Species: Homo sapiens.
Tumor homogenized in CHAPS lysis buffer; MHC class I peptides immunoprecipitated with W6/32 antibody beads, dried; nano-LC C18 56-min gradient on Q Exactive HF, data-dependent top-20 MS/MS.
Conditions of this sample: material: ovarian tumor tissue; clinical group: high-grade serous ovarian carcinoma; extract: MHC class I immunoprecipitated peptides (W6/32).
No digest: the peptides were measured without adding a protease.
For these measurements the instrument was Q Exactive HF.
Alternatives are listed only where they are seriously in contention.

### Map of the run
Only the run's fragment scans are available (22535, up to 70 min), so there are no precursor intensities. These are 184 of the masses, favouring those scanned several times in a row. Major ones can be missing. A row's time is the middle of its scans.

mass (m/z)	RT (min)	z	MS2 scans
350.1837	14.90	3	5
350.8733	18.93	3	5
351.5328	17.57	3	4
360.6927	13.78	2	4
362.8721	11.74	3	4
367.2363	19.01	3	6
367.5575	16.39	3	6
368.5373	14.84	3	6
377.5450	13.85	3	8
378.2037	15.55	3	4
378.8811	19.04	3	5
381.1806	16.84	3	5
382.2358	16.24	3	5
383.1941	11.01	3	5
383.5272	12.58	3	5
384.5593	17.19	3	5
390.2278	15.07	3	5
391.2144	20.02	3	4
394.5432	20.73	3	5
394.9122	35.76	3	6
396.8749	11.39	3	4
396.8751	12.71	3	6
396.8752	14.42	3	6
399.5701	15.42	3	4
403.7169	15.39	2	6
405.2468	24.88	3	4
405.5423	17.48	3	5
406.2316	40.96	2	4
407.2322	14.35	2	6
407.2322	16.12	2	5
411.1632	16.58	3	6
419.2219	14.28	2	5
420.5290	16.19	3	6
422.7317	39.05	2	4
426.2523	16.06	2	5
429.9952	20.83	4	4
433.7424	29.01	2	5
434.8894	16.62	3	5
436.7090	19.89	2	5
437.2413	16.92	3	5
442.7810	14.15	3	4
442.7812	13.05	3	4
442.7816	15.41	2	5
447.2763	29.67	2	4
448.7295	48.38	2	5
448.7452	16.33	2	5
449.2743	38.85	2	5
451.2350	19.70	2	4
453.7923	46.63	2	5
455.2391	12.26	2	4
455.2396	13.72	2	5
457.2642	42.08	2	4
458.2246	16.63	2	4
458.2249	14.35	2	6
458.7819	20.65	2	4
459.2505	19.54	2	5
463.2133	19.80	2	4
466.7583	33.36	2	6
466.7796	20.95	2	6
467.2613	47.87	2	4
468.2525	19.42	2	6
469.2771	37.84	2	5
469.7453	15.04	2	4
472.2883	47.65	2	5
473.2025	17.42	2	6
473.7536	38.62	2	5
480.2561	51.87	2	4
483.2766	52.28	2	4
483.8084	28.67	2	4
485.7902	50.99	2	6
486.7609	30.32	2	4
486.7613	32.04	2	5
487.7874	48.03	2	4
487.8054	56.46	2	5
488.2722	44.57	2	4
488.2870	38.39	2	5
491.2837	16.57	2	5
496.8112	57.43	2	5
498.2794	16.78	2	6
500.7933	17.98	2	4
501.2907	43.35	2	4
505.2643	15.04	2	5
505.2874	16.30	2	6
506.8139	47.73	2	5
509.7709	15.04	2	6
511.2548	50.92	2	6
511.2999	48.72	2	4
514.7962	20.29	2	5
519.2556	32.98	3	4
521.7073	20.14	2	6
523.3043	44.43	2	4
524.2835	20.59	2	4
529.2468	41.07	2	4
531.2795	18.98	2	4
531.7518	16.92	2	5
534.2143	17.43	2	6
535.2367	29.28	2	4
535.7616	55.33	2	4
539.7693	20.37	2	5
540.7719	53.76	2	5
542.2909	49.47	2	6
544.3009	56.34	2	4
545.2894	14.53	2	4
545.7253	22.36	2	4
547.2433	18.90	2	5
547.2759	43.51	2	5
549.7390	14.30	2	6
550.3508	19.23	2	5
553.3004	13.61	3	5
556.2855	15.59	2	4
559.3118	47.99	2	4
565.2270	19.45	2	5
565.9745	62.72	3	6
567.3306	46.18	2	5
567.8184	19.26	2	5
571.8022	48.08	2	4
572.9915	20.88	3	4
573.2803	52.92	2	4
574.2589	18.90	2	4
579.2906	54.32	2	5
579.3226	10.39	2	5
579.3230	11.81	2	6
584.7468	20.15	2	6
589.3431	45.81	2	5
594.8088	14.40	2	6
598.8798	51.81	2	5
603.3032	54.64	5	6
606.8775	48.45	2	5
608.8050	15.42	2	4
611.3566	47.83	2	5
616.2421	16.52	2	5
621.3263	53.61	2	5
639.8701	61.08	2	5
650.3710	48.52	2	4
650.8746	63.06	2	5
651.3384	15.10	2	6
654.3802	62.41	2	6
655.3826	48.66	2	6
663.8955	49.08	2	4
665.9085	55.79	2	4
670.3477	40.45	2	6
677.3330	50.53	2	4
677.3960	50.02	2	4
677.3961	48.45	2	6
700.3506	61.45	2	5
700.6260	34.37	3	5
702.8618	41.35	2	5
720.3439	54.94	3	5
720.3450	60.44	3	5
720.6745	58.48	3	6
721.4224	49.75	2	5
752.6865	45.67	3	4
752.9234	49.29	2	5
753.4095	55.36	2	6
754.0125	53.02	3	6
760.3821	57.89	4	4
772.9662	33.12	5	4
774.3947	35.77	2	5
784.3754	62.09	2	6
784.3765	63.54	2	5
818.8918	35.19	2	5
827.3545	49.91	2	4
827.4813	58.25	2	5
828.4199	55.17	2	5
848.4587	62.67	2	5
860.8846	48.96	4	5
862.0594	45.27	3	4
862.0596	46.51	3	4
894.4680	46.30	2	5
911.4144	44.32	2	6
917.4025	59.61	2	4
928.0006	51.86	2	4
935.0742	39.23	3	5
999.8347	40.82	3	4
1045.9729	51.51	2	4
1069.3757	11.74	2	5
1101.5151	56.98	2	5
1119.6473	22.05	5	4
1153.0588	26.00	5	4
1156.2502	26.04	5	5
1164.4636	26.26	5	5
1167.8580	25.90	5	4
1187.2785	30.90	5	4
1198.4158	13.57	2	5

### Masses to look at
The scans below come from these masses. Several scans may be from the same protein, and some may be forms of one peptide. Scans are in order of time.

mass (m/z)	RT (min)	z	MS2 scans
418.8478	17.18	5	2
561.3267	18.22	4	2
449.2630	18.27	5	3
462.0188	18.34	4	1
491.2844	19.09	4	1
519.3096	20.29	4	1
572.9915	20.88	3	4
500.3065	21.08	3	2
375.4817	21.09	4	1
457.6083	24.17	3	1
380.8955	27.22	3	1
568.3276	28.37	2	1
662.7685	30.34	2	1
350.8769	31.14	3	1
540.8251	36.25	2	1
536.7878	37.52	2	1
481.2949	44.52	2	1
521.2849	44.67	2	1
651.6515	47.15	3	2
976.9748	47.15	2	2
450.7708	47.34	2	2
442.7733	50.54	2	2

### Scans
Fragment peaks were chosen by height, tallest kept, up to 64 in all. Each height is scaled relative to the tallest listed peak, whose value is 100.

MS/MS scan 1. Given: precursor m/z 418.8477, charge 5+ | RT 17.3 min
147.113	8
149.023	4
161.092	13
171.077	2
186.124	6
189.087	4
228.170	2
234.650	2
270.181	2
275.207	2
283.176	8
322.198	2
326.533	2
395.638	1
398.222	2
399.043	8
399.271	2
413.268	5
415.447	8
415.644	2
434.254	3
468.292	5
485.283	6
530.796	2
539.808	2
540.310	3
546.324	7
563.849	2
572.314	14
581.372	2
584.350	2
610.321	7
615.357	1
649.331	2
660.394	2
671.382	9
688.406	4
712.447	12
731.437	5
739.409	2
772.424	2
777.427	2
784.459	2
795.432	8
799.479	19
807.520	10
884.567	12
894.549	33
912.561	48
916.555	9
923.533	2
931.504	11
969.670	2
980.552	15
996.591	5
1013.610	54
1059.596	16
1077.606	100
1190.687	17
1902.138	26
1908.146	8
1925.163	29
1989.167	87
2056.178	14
Proposed peptide: TSARKEVKLPGKGKSTM(+15.99)KK
Match confidence: 99%
Matched peaks:
y10+ 1077.606
y18+ 1989.167
b9+ 1013.610
y18-CH4SO+ 1925.163
y17+ 1902.138
y11+ 1190.687
y10-H2O+ 1059.596
y9+ 980.552
a2+ 161.092
y9-CH4SO+ 916.555
internal-PGK 283.176
y1+ 147.113
y7+ 795.432
precursor-NH3^5 415.447
y5+ 610.321
y5-CH4SO+ 546.324
internal-GK 186.124
internal-ARKE 485.283
y7-CH4SO+ 731.437
internal-PGKGK 468.292
b9-NH3+ 996.591
b2+ 189.087
y7++ 398.222
precursor-NH3^5 isotope 415.644
b7+ 772.424
y8+ 923.533
b11++ 584.350
b15++ 784.459
y2+ 275.207
internal-VK 228.170
y10-NH3++ 530.796
y7-H2O+ 777.427
b2-H2O+ 171.077

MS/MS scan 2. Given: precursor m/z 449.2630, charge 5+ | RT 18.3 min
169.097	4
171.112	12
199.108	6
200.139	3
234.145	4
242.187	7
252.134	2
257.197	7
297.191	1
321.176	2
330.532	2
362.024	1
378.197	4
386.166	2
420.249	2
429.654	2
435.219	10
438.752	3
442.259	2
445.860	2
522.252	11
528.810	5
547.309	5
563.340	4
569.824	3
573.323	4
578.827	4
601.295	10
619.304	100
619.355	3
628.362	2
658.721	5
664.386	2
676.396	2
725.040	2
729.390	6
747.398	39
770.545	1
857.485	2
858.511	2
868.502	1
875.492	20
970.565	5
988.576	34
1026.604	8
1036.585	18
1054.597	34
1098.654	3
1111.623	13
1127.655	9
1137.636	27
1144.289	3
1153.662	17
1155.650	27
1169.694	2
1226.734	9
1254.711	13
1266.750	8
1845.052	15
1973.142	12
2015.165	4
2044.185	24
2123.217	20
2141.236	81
Proposed peptide: TPAKKTRPSSTVIKKPSGGSSK
Match confidence: 99%
Matched peaks:
y7+ 619.304
y21+ 2141.236
y8+ 747.398
b10+ 1054.597
y10+ 988.576
b11+ 1155.650
b11-H2O+ 1137.636
y20+ 2044.185
y21-H2O+ 2123.217
y9+ 875.492
b10-H2O+ 1036.585
y18+ 1845.052
b12+ 1254.711
y19+ 1973.142
a2+ 171.112
y6+ 522.252
y5+ 435.219
y7-H2O+ 601.295
a11+ 1127.655
a10+ 1026.604
internal-IK 242.187
internal-KK 257.197
y8-H2O+ 729.390
b2+ 199.108
y10-H2O+ 970.565
internal-PA 169.097
y2+ 234.145
y4+ 378.197
internal-AK 200.139
precursor-NH3^5 445.860
internal-PSGGS 386.166
y9-H2O+ 857.485
b3-H2O+ 252.134
y3+ 321.176
internal-PAK 297.191

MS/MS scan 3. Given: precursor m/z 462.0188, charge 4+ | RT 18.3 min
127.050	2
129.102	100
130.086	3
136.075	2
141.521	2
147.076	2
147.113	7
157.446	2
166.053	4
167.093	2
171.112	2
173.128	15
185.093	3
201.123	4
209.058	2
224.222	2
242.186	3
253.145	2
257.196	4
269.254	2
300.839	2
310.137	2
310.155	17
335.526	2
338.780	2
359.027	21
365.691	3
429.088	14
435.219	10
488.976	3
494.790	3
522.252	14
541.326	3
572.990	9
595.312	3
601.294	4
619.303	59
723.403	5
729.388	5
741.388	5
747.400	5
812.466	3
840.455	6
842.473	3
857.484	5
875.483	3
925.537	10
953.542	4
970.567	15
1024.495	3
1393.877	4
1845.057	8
Compared with scan 2, the neutral mass is about 397.23 Da lighter. Recurring here: that scan's y5+, y6+, y7+, y8+ and y9+. Moved by the same mass: that scan's b12+ to 857.484 (b8+ here).
Proposed peptide: KTRPSSTVIKKPSGGSSK
Match confidence: 90%
Matched peaks:
y1-H2O+ 129.102
y7+ 619.303
y7++ 310.155
internal-TV-CO 173.128
b9+ 970.567
y6+ 522.252
y5+ 435.219
y17+++ 572.990
precursor+ 1845.057
y1+ 147.113
b8-NH3+ 840.455
y8-H2O+ 729.388
y8+ 747.400
b8+ 857.484
b7-NH3+ 741.388
b9-NH3+ 953.542
internal-TV 201.123
y7-H2O+ 601.294
internal-KK 257.196
y1-NH3+ 130.086
y10++ 494.790
internal-IK 242.186
y9+ 875.483
b10-NH3++ 541.326
internal-PS 185.093
y8-NH3++ 365.691

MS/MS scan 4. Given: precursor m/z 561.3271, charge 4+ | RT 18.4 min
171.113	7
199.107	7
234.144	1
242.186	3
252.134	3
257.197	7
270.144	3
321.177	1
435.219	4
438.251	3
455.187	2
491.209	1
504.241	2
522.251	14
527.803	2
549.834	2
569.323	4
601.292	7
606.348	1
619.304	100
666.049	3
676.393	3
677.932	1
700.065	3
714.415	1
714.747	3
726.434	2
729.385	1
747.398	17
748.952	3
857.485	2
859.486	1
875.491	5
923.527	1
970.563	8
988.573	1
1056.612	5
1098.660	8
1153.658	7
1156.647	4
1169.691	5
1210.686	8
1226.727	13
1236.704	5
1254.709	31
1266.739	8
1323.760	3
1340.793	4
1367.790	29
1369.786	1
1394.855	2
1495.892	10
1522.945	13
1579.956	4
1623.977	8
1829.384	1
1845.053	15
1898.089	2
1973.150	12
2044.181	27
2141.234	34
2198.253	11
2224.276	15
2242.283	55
The same neutral mass as scan 2, in a different charge state and at about the same time. Shared peaks include that scan's y7+, y8+, y9+, y10+, y18+, y19+, y20+ and y21+.
Proposed peptide: TPAKKTRPSSTVIKKPSGGSSK
Match confidence: 99%
Matched peaks:
y7+ 619.304
precursor+ 2242.283
y21+ 2141.234
b12+ 1254.709
b13+ 1367.790
y20+ 2044.181
y8+ 747.398
y18+ 1845.053
y6+ 522.251
a12+ 1226.727
y19+ 1973.150
b14+ 1495.892
y10-H2O+ 970.563
b15+ 1623.977
y7-H2O+ 601.292
a2+ 171.113
b2+ 199.107
internal-KK 257.197
y9+ 875.491
b12-H2O+ 1236.704
y5+ 435.219
b11-H2O++ 569.323
internal-IK 242.186
b3-H2O+ 252.134
y21+++ isotope 714.747
y9++ 438.251
b3+ 270.144
y6-H2O+ 504.241
b10++ 527.803
y9-H2O+ 857.485
y21+++ 714.415
y2+ 234.144
y10+ 988.573
y8-H2O+ 729.385
y3+ 321.177

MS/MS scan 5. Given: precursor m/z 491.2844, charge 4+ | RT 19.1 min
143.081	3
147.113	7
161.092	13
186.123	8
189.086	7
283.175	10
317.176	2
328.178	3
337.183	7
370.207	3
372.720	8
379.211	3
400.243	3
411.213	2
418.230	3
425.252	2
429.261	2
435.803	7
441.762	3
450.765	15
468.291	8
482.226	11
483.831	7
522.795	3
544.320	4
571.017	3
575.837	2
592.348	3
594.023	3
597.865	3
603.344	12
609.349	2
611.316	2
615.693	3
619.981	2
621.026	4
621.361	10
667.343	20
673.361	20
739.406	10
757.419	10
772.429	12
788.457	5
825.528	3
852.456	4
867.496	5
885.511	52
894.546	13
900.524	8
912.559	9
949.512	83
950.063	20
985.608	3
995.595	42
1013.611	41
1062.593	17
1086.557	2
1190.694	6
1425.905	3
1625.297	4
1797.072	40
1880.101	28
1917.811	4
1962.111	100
Compared with scan 1, the neutral mass is about 128.09 Da lighter. Shared peaks include that scan's b2+, b7+, b9+ and y1+. Shifted by that mass: that scan's y5+ to 482.226 (y4+ here), y7+ to 667.343 (y6+ here), y9+ to 852.456 (y8+ here), y10+ to 949.512 (y9+ here), y11+ to 1062.593 (y10+ here).
Proposed peptide: TSARKEVKLPGKGKSTM(+15.99)K
Match confidence: 99%
Matched peaks:
precursor+ 1962.111
y9+ 949.512
y9-CH4SO+ 885.511
b9-H2O+ 995.595
b9+ 1013.611
y17-CH4SO+ 1797.072
b6+ 673.361
y6+ 667.343
y10+ 1062.593
b8++ 450.765
a2+ 161.092
b7+ 772.429
y6-CH4SO+ 603.344
y4+ 482.226
internal-PGK 283.175
b8+ 900.524
internal-PGKGK 468.291
internal-GK 186.123
b6++ 337.183
y1+ 147.113
b2+ 189.086
y11+ 1190.694
y8-CH4SO+ 788.457
b5+ 544.320
y8+ 852.456
y17+++ 621.026
y4-CH4SO+ 418.230
y10-H2O++ 522.795
b6-H2O++ 328.178
a9+ 985.608
b8-H2O++ 441.762
y9+++ 317.176
b11-NH3++ 575.837

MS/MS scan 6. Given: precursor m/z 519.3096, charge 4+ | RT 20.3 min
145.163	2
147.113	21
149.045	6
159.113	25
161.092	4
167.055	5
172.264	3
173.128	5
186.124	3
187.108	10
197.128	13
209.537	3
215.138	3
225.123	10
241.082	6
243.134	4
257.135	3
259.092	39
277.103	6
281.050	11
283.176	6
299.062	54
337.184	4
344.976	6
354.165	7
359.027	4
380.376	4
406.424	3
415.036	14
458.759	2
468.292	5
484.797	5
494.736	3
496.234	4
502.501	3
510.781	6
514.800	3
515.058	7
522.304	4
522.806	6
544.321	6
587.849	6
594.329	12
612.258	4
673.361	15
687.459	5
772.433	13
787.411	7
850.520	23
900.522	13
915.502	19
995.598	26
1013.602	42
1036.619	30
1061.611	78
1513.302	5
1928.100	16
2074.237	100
Compared with scan 1, the neutral mass is about 15.99 Da lighter. Recurring here: that scan's b7+, b9+ and y1+. Shifted by that mass: scan 1's y5+ to 594.329, y10+ to 1061.611.
Proposed peptide: TSARKEVKLPGKGKSTMKK
Match confidence: 90%
Matched peaks:
y10+ 1061.611
b9+ 1013.602
b9-H2O+ 995.598
y1+ 147.113
b18+ 1928.100
b6+ 673.361
b7+ 772.433
b8+ 900.522
y5+ 594.329
b6+++ 225.123
precursor-NH3++++ 515.058
internal-PGK 283.176
y11++ 587.849
b5+ 544.321
y10-NH3++ 522.806
internal-PGKGK 468.292
y10-H2O++ 522.304
b6++ 337.184
a2+ 161.092
precursor-H2O++++ 514.800

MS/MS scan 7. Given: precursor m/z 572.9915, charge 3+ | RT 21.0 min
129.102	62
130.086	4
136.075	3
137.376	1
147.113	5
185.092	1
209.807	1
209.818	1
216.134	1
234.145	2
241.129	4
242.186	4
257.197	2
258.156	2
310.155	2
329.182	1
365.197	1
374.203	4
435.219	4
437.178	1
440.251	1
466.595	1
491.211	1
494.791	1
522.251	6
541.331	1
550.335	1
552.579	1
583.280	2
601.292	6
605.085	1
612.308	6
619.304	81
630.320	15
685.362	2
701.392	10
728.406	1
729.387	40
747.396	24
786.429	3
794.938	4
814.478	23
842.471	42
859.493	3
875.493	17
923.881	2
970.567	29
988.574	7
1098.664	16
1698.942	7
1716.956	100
Compared with scan 3, this peptide measures about 128.09 Da lighter. Recurring here: scan 3's y1+, y5+, y6+, y7+, y7++, y8+, y9+ and y10++. Shifted by that mass: that scan's b8+ to 729.387 (b7+ here), b9+ to 842.471 (b8+ here).
Proposed peptide: TRPSSTVIKKPSGGSSK
Match confidence: 99%
Matched peaks:
precursor+ 1716.956
y7+ 619.304
y1-H2O+ 129.102
b8+ 842.471
b7+ 729.387
b9+ 970.567
y8+ 747.396
a8+ 814.478
y9+ 875.493
b10+ 1098.664
b6+ 630.320
a7+ 701.392
y10+ 988.574
y7-H2O+ 601.292
y6+ 522.251
b6-H2O+ 612.308
y1+ 147.113
y5+ 435.219
y8++ 374.203
b2-NH3+ 241.129
internal-IK 242.186
y1-NH3+ 130.086
y7++ 310.155
y2+ 234.145
internal-KK 257.197
b2+ 258.156
b7++ 365.197
y10++ 494.791
internal-PS 185.092
y2-H2O+ 216.134

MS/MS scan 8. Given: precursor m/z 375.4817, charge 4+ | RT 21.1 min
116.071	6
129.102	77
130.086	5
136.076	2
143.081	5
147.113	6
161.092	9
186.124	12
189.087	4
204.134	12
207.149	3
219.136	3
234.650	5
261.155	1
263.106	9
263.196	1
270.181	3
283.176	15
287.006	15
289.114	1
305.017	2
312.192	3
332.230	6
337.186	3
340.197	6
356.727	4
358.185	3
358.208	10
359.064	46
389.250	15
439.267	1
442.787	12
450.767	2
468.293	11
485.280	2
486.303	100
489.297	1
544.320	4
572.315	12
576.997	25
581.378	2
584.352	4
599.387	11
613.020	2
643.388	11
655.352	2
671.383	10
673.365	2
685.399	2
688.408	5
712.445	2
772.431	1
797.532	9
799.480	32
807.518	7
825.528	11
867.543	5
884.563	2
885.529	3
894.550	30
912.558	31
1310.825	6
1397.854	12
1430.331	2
Against scan 6, this peptide measures about 575.31 Da lighter. Recurring here: that scan's b5+, b6+, b6++, b7+ and y1+. Shifted by that mass: that scan's y10+ to 486.303 (y5+ here).
Proposed peptide: TSARKEVKLPGKGK
Match confidence: 99%
Matched peaks:
y5+ 486.303
y1-H2O+ 129.102
internal-PGK 283.176
y4+ 389.250
y2-H2O+ 186.124
y2+ 204.134
y13+ 1397.854
y6+ 599.387
a2+ 161.092
y12+ 1310.825
y3+ 332.230
y1+ 147.113
internal-PGKG 340.197
y1-NH3+ 130.086
b5+ 544.320
b2+ 189.087
b6++ 337.186
b6+ 673.365
internal-ARKE 485.280
b6-H2O+ 655.352
b8++ 450.767
b7+ 772.431

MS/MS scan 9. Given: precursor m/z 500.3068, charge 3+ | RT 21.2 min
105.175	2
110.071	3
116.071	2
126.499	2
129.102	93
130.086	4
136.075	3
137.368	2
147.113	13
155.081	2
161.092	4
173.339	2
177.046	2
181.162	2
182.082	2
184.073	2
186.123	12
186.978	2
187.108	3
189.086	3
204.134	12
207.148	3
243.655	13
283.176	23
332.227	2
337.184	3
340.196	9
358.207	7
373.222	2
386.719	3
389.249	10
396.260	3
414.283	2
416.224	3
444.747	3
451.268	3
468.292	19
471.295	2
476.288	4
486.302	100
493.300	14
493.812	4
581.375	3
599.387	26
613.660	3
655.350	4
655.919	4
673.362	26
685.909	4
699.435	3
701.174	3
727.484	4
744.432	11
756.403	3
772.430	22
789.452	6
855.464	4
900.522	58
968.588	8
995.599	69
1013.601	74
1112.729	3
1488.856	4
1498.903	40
Same neutral mass as scan 8, in a different charge state and at about the same time. The peaks in common include scan 8's b6++, b7+, y1+, y2+, y3+, y4+, y5+ and y6+.
Proposed peptide: TSARKEVKLPGKGK
Match confidence: 99%
Matched peaks:
y5+ 486.302
y1-H2O+ 129.102
b9+ 1013.601
b9-H2O+ 995.599
b8+ 900.522
precursor+ 1498.903
y6+ 599.387
b6+ 673.362
internal-PGK 283.176
b7+ 772.430
y1+ 147.113
y5++ 243.655
y2+ 204.134
y2-H2O+ 186.123
a7+ 744.432
y4+ 389.249
internal-PGKG 340.196
a2+ 161.092
y7+ 727.484
b6-H2O+ 655.350
y1-NH3+ 130.086
y12++ 655.919
b2+ 189.086
internal-KLPG 396.260
y2-NH3+ 187.108
b6++ 337.184
y13++ 699.435
b7++ 386.719
b4+ 416.224
y3+ 332.227
internal-PG 155.081

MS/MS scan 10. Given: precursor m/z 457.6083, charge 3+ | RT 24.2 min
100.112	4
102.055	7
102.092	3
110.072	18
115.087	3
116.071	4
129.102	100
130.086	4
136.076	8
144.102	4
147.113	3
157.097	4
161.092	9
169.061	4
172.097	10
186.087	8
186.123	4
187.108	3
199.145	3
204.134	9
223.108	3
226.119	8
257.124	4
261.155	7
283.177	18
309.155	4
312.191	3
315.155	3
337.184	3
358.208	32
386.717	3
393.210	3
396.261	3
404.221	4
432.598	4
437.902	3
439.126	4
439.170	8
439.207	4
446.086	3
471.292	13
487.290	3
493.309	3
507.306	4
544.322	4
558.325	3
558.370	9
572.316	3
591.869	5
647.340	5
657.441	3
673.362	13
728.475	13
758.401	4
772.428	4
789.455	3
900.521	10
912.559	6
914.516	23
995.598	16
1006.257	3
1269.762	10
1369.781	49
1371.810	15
Relative to scan 8, the neutral mass is about 128.09 Da lighter. Shared peaks include that scan's b5+, b6+, b6++ and b7+. Shifted by that mass, divided by the ion's charge: scan 8's b8++ to 386.717 (b7++ here), y3+ to 204.134 (y2+ here), y4+ to 261.155 (y3+ here), y5+ to 358.208 (y4+ here), y6+ to 471.292 (y5+ here).
Proposed peptide: TSARKEVKLPGKG
Match confidence: 99%
Matched peaks:
y4+ 358.208
internal-PGK 283.177
b9-H2O+ 995.598
b6+ 673.362
y5+ 471.292
y12+ 1269.762
b8+ 900.521
y2+ 204.134
a2+ 161.092
y3+ 261.155
imm(E) 102.055
y11++ 591.869
b5+ 544.322
b7+ 772.428
y2-H2O+ 186.123
b9++ 507.306
y2-NH3+ 187.108
b6++ 337.184
b7++ 386.717
internal-KLPG 396.261

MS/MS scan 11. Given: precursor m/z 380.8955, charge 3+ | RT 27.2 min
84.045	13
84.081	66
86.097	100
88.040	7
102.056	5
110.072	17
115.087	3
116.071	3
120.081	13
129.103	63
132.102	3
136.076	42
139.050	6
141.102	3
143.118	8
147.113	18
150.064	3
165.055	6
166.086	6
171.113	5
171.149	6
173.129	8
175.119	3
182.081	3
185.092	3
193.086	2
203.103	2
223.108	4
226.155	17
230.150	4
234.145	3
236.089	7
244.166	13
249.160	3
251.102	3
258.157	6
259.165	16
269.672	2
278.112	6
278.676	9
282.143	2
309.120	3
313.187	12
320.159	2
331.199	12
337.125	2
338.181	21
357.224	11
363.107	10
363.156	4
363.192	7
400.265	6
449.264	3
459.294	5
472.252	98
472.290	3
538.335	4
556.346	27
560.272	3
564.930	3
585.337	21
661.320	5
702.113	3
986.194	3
Proposed peptide: RTVDLPKSPK
Match confidence: 99%
Matched peaks:
imm(L/I) 86.097
b4+ 472.252
imm(K-NH3) 84.081
y1-H2O+ 129.103
y5+ 556.346
b5+ 585.337
y1+ 147.113
y2-H2O+ 226.155
y2+ 244.166
y3+ 331.199
y3-H2O+ 313.187
b3+ 357.224
y5++ 278.676
imm(D) 88.040
b2+ 258.157
y4+ 459.294
y4++ 230.150
y5-H2O+ 538.335
internal-SP 185.092
b8++ 449.264
y5-H2O++ 269.672

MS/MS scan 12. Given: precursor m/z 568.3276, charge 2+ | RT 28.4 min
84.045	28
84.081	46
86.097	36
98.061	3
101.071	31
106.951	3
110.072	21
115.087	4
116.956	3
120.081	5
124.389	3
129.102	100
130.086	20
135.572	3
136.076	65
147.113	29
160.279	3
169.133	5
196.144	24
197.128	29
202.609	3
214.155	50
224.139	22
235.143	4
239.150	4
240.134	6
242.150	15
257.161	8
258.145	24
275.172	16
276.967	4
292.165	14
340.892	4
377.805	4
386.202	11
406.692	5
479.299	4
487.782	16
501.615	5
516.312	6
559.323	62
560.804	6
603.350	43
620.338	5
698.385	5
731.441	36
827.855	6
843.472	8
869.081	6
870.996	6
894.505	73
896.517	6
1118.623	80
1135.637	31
Proposed peptide: QLYKSLQQK
Match confidence: 99%
Matched peaks:
y1-H2O+ 129.102
y7+ 894.505
imm(Y) 136.076
precursor-H2O++ 559.323
a2+ 214.155
imm(K-NH3) 84.081
y5+ 603.350
y6+ 731.441
imm(L/I) 86.097
a1+ 101.071
y1+ 147.113
imm(Q-NH3) 84.045
y2-NH3+ 258.145
b2-H2O+ 224.139
y1-NH3+ 130.086
y2+ 275.172
b2+ 242.150
internal-YK 292.165
y3-NH3+ 386.202
y2-H2O+ 257.161
b7-H2O+ 843.472
y4+ 516.312
b5+ 620.338

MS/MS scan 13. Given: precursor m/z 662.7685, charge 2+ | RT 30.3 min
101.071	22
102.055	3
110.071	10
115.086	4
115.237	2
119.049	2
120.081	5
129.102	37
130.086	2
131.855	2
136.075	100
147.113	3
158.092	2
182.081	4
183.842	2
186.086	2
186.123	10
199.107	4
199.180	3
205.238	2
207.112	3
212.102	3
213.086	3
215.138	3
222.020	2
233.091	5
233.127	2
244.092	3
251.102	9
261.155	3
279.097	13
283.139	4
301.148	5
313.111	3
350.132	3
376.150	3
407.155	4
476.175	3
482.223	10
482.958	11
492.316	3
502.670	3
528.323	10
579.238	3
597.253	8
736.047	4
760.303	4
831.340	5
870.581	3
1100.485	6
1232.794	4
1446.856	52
Proposed peptide: YDQSAYDGKDY
Match confidence: 99%
Matched peaks:
imm(Y) 136.075
imm(Q) 101.071
b2+ 279.097
y4+ 482.223
a2+ 251.102
y5+ 597.253
internal-DGK 301.148
y1+ 182.081
b3+ 407.155
y5-H2O+ 579.238
b4-H2O+ 476.175
internal-AYD 350.132

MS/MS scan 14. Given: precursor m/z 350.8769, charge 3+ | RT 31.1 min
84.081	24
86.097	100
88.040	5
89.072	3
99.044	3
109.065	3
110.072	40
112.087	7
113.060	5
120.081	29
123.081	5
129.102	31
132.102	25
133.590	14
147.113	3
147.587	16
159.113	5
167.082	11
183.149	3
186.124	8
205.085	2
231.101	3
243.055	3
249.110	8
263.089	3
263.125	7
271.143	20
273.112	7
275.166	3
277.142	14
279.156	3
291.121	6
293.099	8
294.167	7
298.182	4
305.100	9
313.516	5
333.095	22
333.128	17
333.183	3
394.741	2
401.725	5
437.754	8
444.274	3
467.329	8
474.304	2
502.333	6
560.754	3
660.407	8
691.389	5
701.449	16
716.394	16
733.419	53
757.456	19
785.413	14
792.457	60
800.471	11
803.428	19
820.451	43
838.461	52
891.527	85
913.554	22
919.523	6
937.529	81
Proposed peptide: HRPSVRSVL
Match confidence: 99%
Matched peaks:
imm(L/I) 86.097
a8+ 891.527
a7+ 792.457
b6+ 733.419
b7+ 820.451
imm(H) 110.072
y1+ 132.102
y8+ 913.554
b7-NH3+ 803.428
y7+ 757.456
b6-NH3+ 716.394
b2++ 147.587
b2-NH3+ 277.142
y6+ 660.407
b2+ 294.167
imm(R-NH3) 112.087
b8+ 919.523
b7-H2O++ 401.725
y4+ 474.304

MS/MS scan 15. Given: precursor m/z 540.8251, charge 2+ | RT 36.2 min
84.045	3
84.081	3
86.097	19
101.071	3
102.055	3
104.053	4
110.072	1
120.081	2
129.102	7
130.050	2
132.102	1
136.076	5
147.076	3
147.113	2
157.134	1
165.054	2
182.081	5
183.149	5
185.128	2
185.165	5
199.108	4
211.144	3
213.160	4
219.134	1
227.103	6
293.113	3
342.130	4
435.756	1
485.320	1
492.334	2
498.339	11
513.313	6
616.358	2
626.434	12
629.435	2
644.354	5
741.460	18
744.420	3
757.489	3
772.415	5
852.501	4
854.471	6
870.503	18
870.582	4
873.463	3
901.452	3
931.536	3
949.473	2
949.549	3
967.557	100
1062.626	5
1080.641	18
Proposed peptide: LPEDKPRLI
Match confidence: 99%
Matched peaks:
y8+ 967.557
imm(L/I) 86.097
y7+ 870.503
precursor+ 1080.641
y6+ 741.460
y5+ 626.434
y4+ 498.339
internal-PE 227.103
a2+ 183.149
internal-PED 342.130
internal-PE-CO 199.108
y7-H2O+ 852.501
imm(K-NH3) 84.081
b8-H2O+ 931.536
b2+ 211.144
imm(E-H2O) 84.045
b8+ 949.549
imm(E) 102.055
y7++ 435.756
y1+ 132.102

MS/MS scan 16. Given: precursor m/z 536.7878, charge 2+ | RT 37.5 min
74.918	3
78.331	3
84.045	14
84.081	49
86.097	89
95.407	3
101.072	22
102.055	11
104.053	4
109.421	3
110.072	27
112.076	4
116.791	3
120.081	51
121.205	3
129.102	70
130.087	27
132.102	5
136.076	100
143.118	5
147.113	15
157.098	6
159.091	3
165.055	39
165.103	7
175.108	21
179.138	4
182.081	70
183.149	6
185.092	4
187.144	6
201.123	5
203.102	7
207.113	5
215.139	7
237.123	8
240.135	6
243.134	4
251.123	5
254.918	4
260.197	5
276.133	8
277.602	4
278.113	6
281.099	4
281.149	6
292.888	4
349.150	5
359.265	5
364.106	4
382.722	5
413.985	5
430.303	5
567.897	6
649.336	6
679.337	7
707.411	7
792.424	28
Proposed peptide: TTYNYAVLK
Match confidence: 98%
Matched peaks:
imm(Y) 136.076
imm(L/I) 86.097
y1-H2O+ 129.102
imm(K-NH3) 84.081
y1-NH3+ 130.087
a2+ 175.108
y1+ 147.113
b2+ 203.102
y6+ 707.411
internal-NYA 349.150
y4+ 430.303
y3+ 359.265
y2+ 260.197
b2-H2O+ 185.092

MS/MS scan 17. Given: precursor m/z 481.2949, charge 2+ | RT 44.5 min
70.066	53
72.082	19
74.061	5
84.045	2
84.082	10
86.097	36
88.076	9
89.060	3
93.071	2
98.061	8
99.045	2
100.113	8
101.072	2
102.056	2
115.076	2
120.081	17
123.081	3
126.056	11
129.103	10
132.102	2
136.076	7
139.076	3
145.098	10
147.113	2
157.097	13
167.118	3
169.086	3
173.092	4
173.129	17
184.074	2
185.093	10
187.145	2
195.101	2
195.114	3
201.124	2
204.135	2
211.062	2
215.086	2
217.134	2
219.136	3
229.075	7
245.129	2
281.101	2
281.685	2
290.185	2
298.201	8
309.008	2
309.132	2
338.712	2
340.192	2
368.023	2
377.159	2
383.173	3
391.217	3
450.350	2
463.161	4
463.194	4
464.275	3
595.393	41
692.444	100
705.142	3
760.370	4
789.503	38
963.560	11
Proposed peptide: TAPPPLPRI
Match confidence: 90%
Matched peaks:
y6+ 692.444
imm(P) 70.066
y5+ 595.393
y7+ 789.503
imm(L/I) 86.097
a2+ 145.098
y5++ 298.201
a1+ 74.061
b2+ 173.092
internal-PP-CO 167.118
internal-PP 195.114
y1+ 132.102

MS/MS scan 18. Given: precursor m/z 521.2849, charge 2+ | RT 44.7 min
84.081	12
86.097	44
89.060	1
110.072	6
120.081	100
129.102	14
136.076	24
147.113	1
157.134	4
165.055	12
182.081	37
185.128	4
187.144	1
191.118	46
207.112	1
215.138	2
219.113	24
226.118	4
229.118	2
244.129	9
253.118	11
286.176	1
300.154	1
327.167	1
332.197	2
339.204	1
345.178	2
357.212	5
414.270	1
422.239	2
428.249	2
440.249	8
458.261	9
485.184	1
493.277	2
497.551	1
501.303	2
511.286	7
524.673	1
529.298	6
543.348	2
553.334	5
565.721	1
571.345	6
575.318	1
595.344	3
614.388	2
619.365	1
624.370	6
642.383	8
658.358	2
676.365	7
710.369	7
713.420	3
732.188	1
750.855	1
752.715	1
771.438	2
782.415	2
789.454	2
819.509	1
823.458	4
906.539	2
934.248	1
Proposed peptide: FAIDKTIAY
Match confidence: 99%
Matched peaks:
imm(F) 120.081
a2+ 191.118
imm(L/I) 86.097
y1+ 182.081
b2+ 219.113
imm(Y) 136.076
imm(K-NH3) 84.081
y2+ 253.118
internal-IDKT 458.261
internal-DK 244.129
y6+ 710.369
b6+ 676.365
internal-IDK 357.212
internal-AI-CO 157.134
y7+ 823.458
internal-AI 185.128
y5+ 595.344
b7-H2O+ 771.438
internal-AIDK 428.249
internal-DKT 345.178
internal-TI 215.138
b6-H2O+ 658.358
b7+ 789.454
b3+ 332.197
internal-ID 229.118
internal-KTIA 414.270
internal-TI-CO 187.144
internal-AID 300.154
b5+ 575.318
internal-DKT-H2O 327.167
internal-TIA 286.176

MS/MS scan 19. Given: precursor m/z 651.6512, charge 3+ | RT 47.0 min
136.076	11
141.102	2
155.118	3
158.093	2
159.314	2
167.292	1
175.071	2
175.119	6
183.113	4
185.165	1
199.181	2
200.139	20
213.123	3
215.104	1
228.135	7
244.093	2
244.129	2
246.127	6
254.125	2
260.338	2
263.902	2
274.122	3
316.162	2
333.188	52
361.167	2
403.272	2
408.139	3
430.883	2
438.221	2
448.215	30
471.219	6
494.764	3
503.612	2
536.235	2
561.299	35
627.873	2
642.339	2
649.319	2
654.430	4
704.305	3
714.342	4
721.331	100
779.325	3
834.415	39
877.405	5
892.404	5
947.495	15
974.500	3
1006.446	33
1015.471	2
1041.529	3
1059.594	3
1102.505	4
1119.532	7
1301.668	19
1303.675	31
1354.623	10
Proposed peptide: KADRDQYELLCLDNTR
Match confidence: 90%
Matched peaks:
y6+ 721.331
y7+ 834.415
b8+ 1006.446
b2+ 200.139
y8+ 947.495
imm(Y) 136.076
b9+ 1119.532
y1+ 175.119
b7+ 877.405
b9-NH3+ 1102.505
b6+ 714.342
b2-NH3+ 183.113
y6-NH3+ 704.305
y6++ 361.167
y1-NH3+ 158.093
internal-DQ 244.093

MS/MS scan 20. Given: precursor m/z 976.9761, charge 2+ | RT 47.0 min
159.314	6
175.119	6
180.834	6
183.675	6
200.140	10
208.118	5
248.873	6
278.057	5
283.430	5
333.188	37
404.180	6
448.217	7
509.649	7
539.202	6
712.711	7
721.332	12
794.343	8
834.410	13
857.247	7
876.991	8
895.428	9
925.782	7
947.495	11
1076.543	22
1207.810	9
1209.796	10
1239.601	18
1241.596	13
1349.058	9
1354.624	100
Same neutral mass as scan 19, at another charge and at about the same time. Shared peaks include scan 19's b2+, y1+, y6+, y7+ and y8+.
Proposed peptide: KADRDQYELLCLDNTR
Match confidence: 90%
Matched peaks:
y9+ 1076.543
y10+ 1239.601
y7+ 834.410
y6+ 721.332
y8+ 947.495
b2+ 200.140
y1+ 175.119

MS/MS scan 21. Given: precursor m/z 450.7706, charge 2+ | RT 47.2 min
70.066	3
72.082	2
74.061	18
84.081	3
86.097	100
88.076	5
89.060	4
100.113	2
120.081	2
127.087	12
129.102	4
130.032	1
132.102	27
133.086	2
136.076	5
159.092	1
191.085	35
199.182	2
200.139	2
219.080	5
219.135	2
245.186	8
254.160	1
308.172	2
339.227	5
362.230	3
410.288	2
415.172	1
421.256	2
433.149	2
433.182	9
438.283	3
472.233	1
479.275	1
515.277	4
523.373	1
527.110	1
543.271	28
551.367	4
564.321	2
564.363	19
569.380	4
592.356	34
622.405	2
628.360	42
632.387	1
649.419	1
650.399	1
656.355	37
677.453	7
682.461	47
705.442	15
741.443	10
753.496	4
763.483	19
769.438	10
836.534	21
Proposed peptide: M(+15.99)APRALLL
Match confidence: 99%
Matched peaks:
imm(L/I) 86.097
y6+ 682.461
a6+ 628.360
b6+ 656.355
a2+ 191.085
b6-CH4SO+ 592.356
b5+ 543.271
y1+ 132.102
b7-CH4SO+ 705.442
b7+ 769.438
a7+ 741.443
y2+ 245.186
b2+ 219.080
a5+ 515.277
y7+ 753.496
internal-PRALL 551.367
internal-PRAL 438.283
imm(P) 70.066
b4+ 472.233
b5-CH4SO+ 479.275
internal-PR 254.160

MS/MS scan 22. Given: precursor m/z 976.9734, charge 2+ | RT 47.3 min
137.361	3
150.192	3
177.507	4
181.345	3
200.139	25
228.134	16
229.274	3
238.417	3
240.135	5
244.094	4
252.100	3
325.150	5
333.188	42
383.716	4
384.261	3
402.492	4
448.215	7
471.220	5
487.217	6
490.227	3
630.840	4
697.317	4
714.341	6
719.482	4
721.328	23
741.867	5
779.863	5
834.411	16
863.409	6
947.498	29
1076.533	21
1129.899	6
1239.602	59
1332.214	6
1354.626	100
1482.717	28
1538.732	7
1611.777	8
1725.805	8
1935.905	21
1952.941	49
The same neutral mass as scan 19, in a different charge state and at about the same time. The peaks in common include scan 19's b2+, y6+, y7+ and y8+.
Proposed peptide: KADRDQYELLCLDNTR
Match confidence: 90%
Matched peaks:
y10+ 1239.602
precursor+ 1952.941
y8+ 947.498
b2+ 200.139
y6+ 721.328
y9+ 1076.533
y7+ 834.411
b6-NH3+ 697.317
Likely also present: NLNEKTGEITTKDDLDF [z=2] - b2+ 228.134, b4+ 471.220, y12+ 1354.626, y14+ 1611.777, y15+ 1725.805

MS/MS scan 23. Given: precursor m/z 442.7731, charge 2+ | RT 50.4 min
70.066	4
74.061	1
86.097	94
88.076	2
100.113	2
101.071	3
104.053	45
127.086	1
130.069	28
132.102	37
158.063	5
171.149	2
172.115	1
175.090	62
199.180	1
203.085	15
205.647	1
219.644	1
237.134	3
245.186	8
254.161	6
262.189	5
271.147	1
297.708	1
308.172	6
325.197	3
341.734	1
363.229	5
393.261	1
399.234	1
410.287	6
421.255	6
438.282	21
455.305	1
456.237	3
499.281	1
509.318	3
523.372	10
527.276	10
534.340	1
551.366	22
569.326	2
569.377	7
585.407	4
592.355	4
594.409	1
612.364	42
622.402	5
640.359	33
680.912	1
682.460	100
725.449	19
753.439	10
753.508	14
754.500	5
Compared with scan 21, the neutral mass is about 16.00 Da lighter. The peaks in common include scan 21's y1+, y2+ and y6+. Moved by the same mass: that scan's b2+ to 203.085, b4+ to 456.237, b5+ to 527.276, b6+ to 640.359, b7+ to 753.439.
Proposed peptide: MAPRALLL
Match confidence: 99%
Matched peaks:
y6+ 682.460
imm(L/I) 86.097
a2+ 175.090
imm(M) 104.053
a6+ 612.364
y1+ 132.102
b6+ 640.359
internal-PRALL 551.366
internal-PRAL 438.282
a7+ 725.449
b2+ 203.085
b7+ 753.439
b5+ 527.276
y2+ 245.186
internal-PR 254.161
y5+ 585.407
imm(P) 70.066
internal-APR 325.197
b4+ 456.237
a5+ 499.281
y6++ 341.734

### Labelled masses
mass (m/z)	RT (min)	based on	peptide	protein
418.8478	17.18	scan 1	TSARKEVKLPGKGKSTM(+15.99)KK	HP1BP3
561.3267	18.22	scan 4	TPAKKTRPSSTVIKKPSGGSSK	HP1BP3
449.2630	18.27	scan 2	TPAKKTRPSSTVIKKPSGGSSK	HP1BP3
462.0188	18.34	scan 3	KTRPSSTVIKKPSGGSSK	HP1BP3
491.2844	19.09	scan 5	TSARKEVKLPGKGKSTM(+15.99)K	HP1BP3
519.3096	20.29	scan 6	TSARKEVKLPGKGKSTMKK	HP1BP3
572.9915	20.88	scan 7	TRPSSTVIKKPSGGSSK	HP1BP3
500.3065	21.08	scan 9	TSARKEVKLPGKGK	HP1BP3
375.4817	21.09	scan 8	TSARKEVKLPGKGK	HP1BP3
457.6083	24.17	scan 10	TSARKEVKLPGKG	HP1BP3
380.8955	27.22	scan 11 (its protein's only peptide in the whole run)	RTVDLPKSPK	THEMIS (rests on one peptide)
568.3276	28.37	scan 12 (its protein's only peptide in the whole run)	QLYKSLQQK	APOL6 (rests on one peptide)
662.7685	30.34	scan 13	YDQSAYDGKDY	HLA-C
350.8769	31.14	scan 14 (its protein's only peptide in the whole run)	HRPSVRSVL	ZMIZ1 (or a close relative) (rests on one peptide)
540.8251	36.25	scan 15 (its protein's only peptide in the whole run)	LPEDKPRLI	QTRT2 (rests on one peptide)
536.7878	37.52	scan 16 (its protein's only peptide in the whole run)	TTYNYAVLK	GPM6B (rests on one peptide)
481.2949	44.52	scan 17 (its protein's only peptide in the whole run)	TAPPPLPRI	PNRC1 (rests on one peptide)
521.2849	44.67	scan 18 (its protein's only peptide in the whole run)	FAIDKTIAY	SARDH (rests on one peptide)
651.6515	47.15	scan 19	KADRDQYELLCLDNTR	TF
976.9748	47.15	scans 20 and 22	KADRDQYELLCLDNTR	TF
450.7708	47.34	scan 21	M(+15.99)APRALLL	HLA-C
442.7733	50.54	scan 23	MAPRALLL	HLA-C

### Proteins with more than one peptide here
- Scans 1, 2, 3, 4, 5, 6, 7, 8, 9 and 10: 7 peptides of Heterochromatin protein 1-binding protein 3 (HP1BP3, Q5SSJ5). These scans cover residues 504-525 and 529-547 of its 553 residues.
- Scans 13, 21 and 23: 2 peptides of HLA class I histocompatibility antigen, C alpha chain (HLA-C, P10321). These scans cover residues 4-11 and 137-147 of its 366 residues.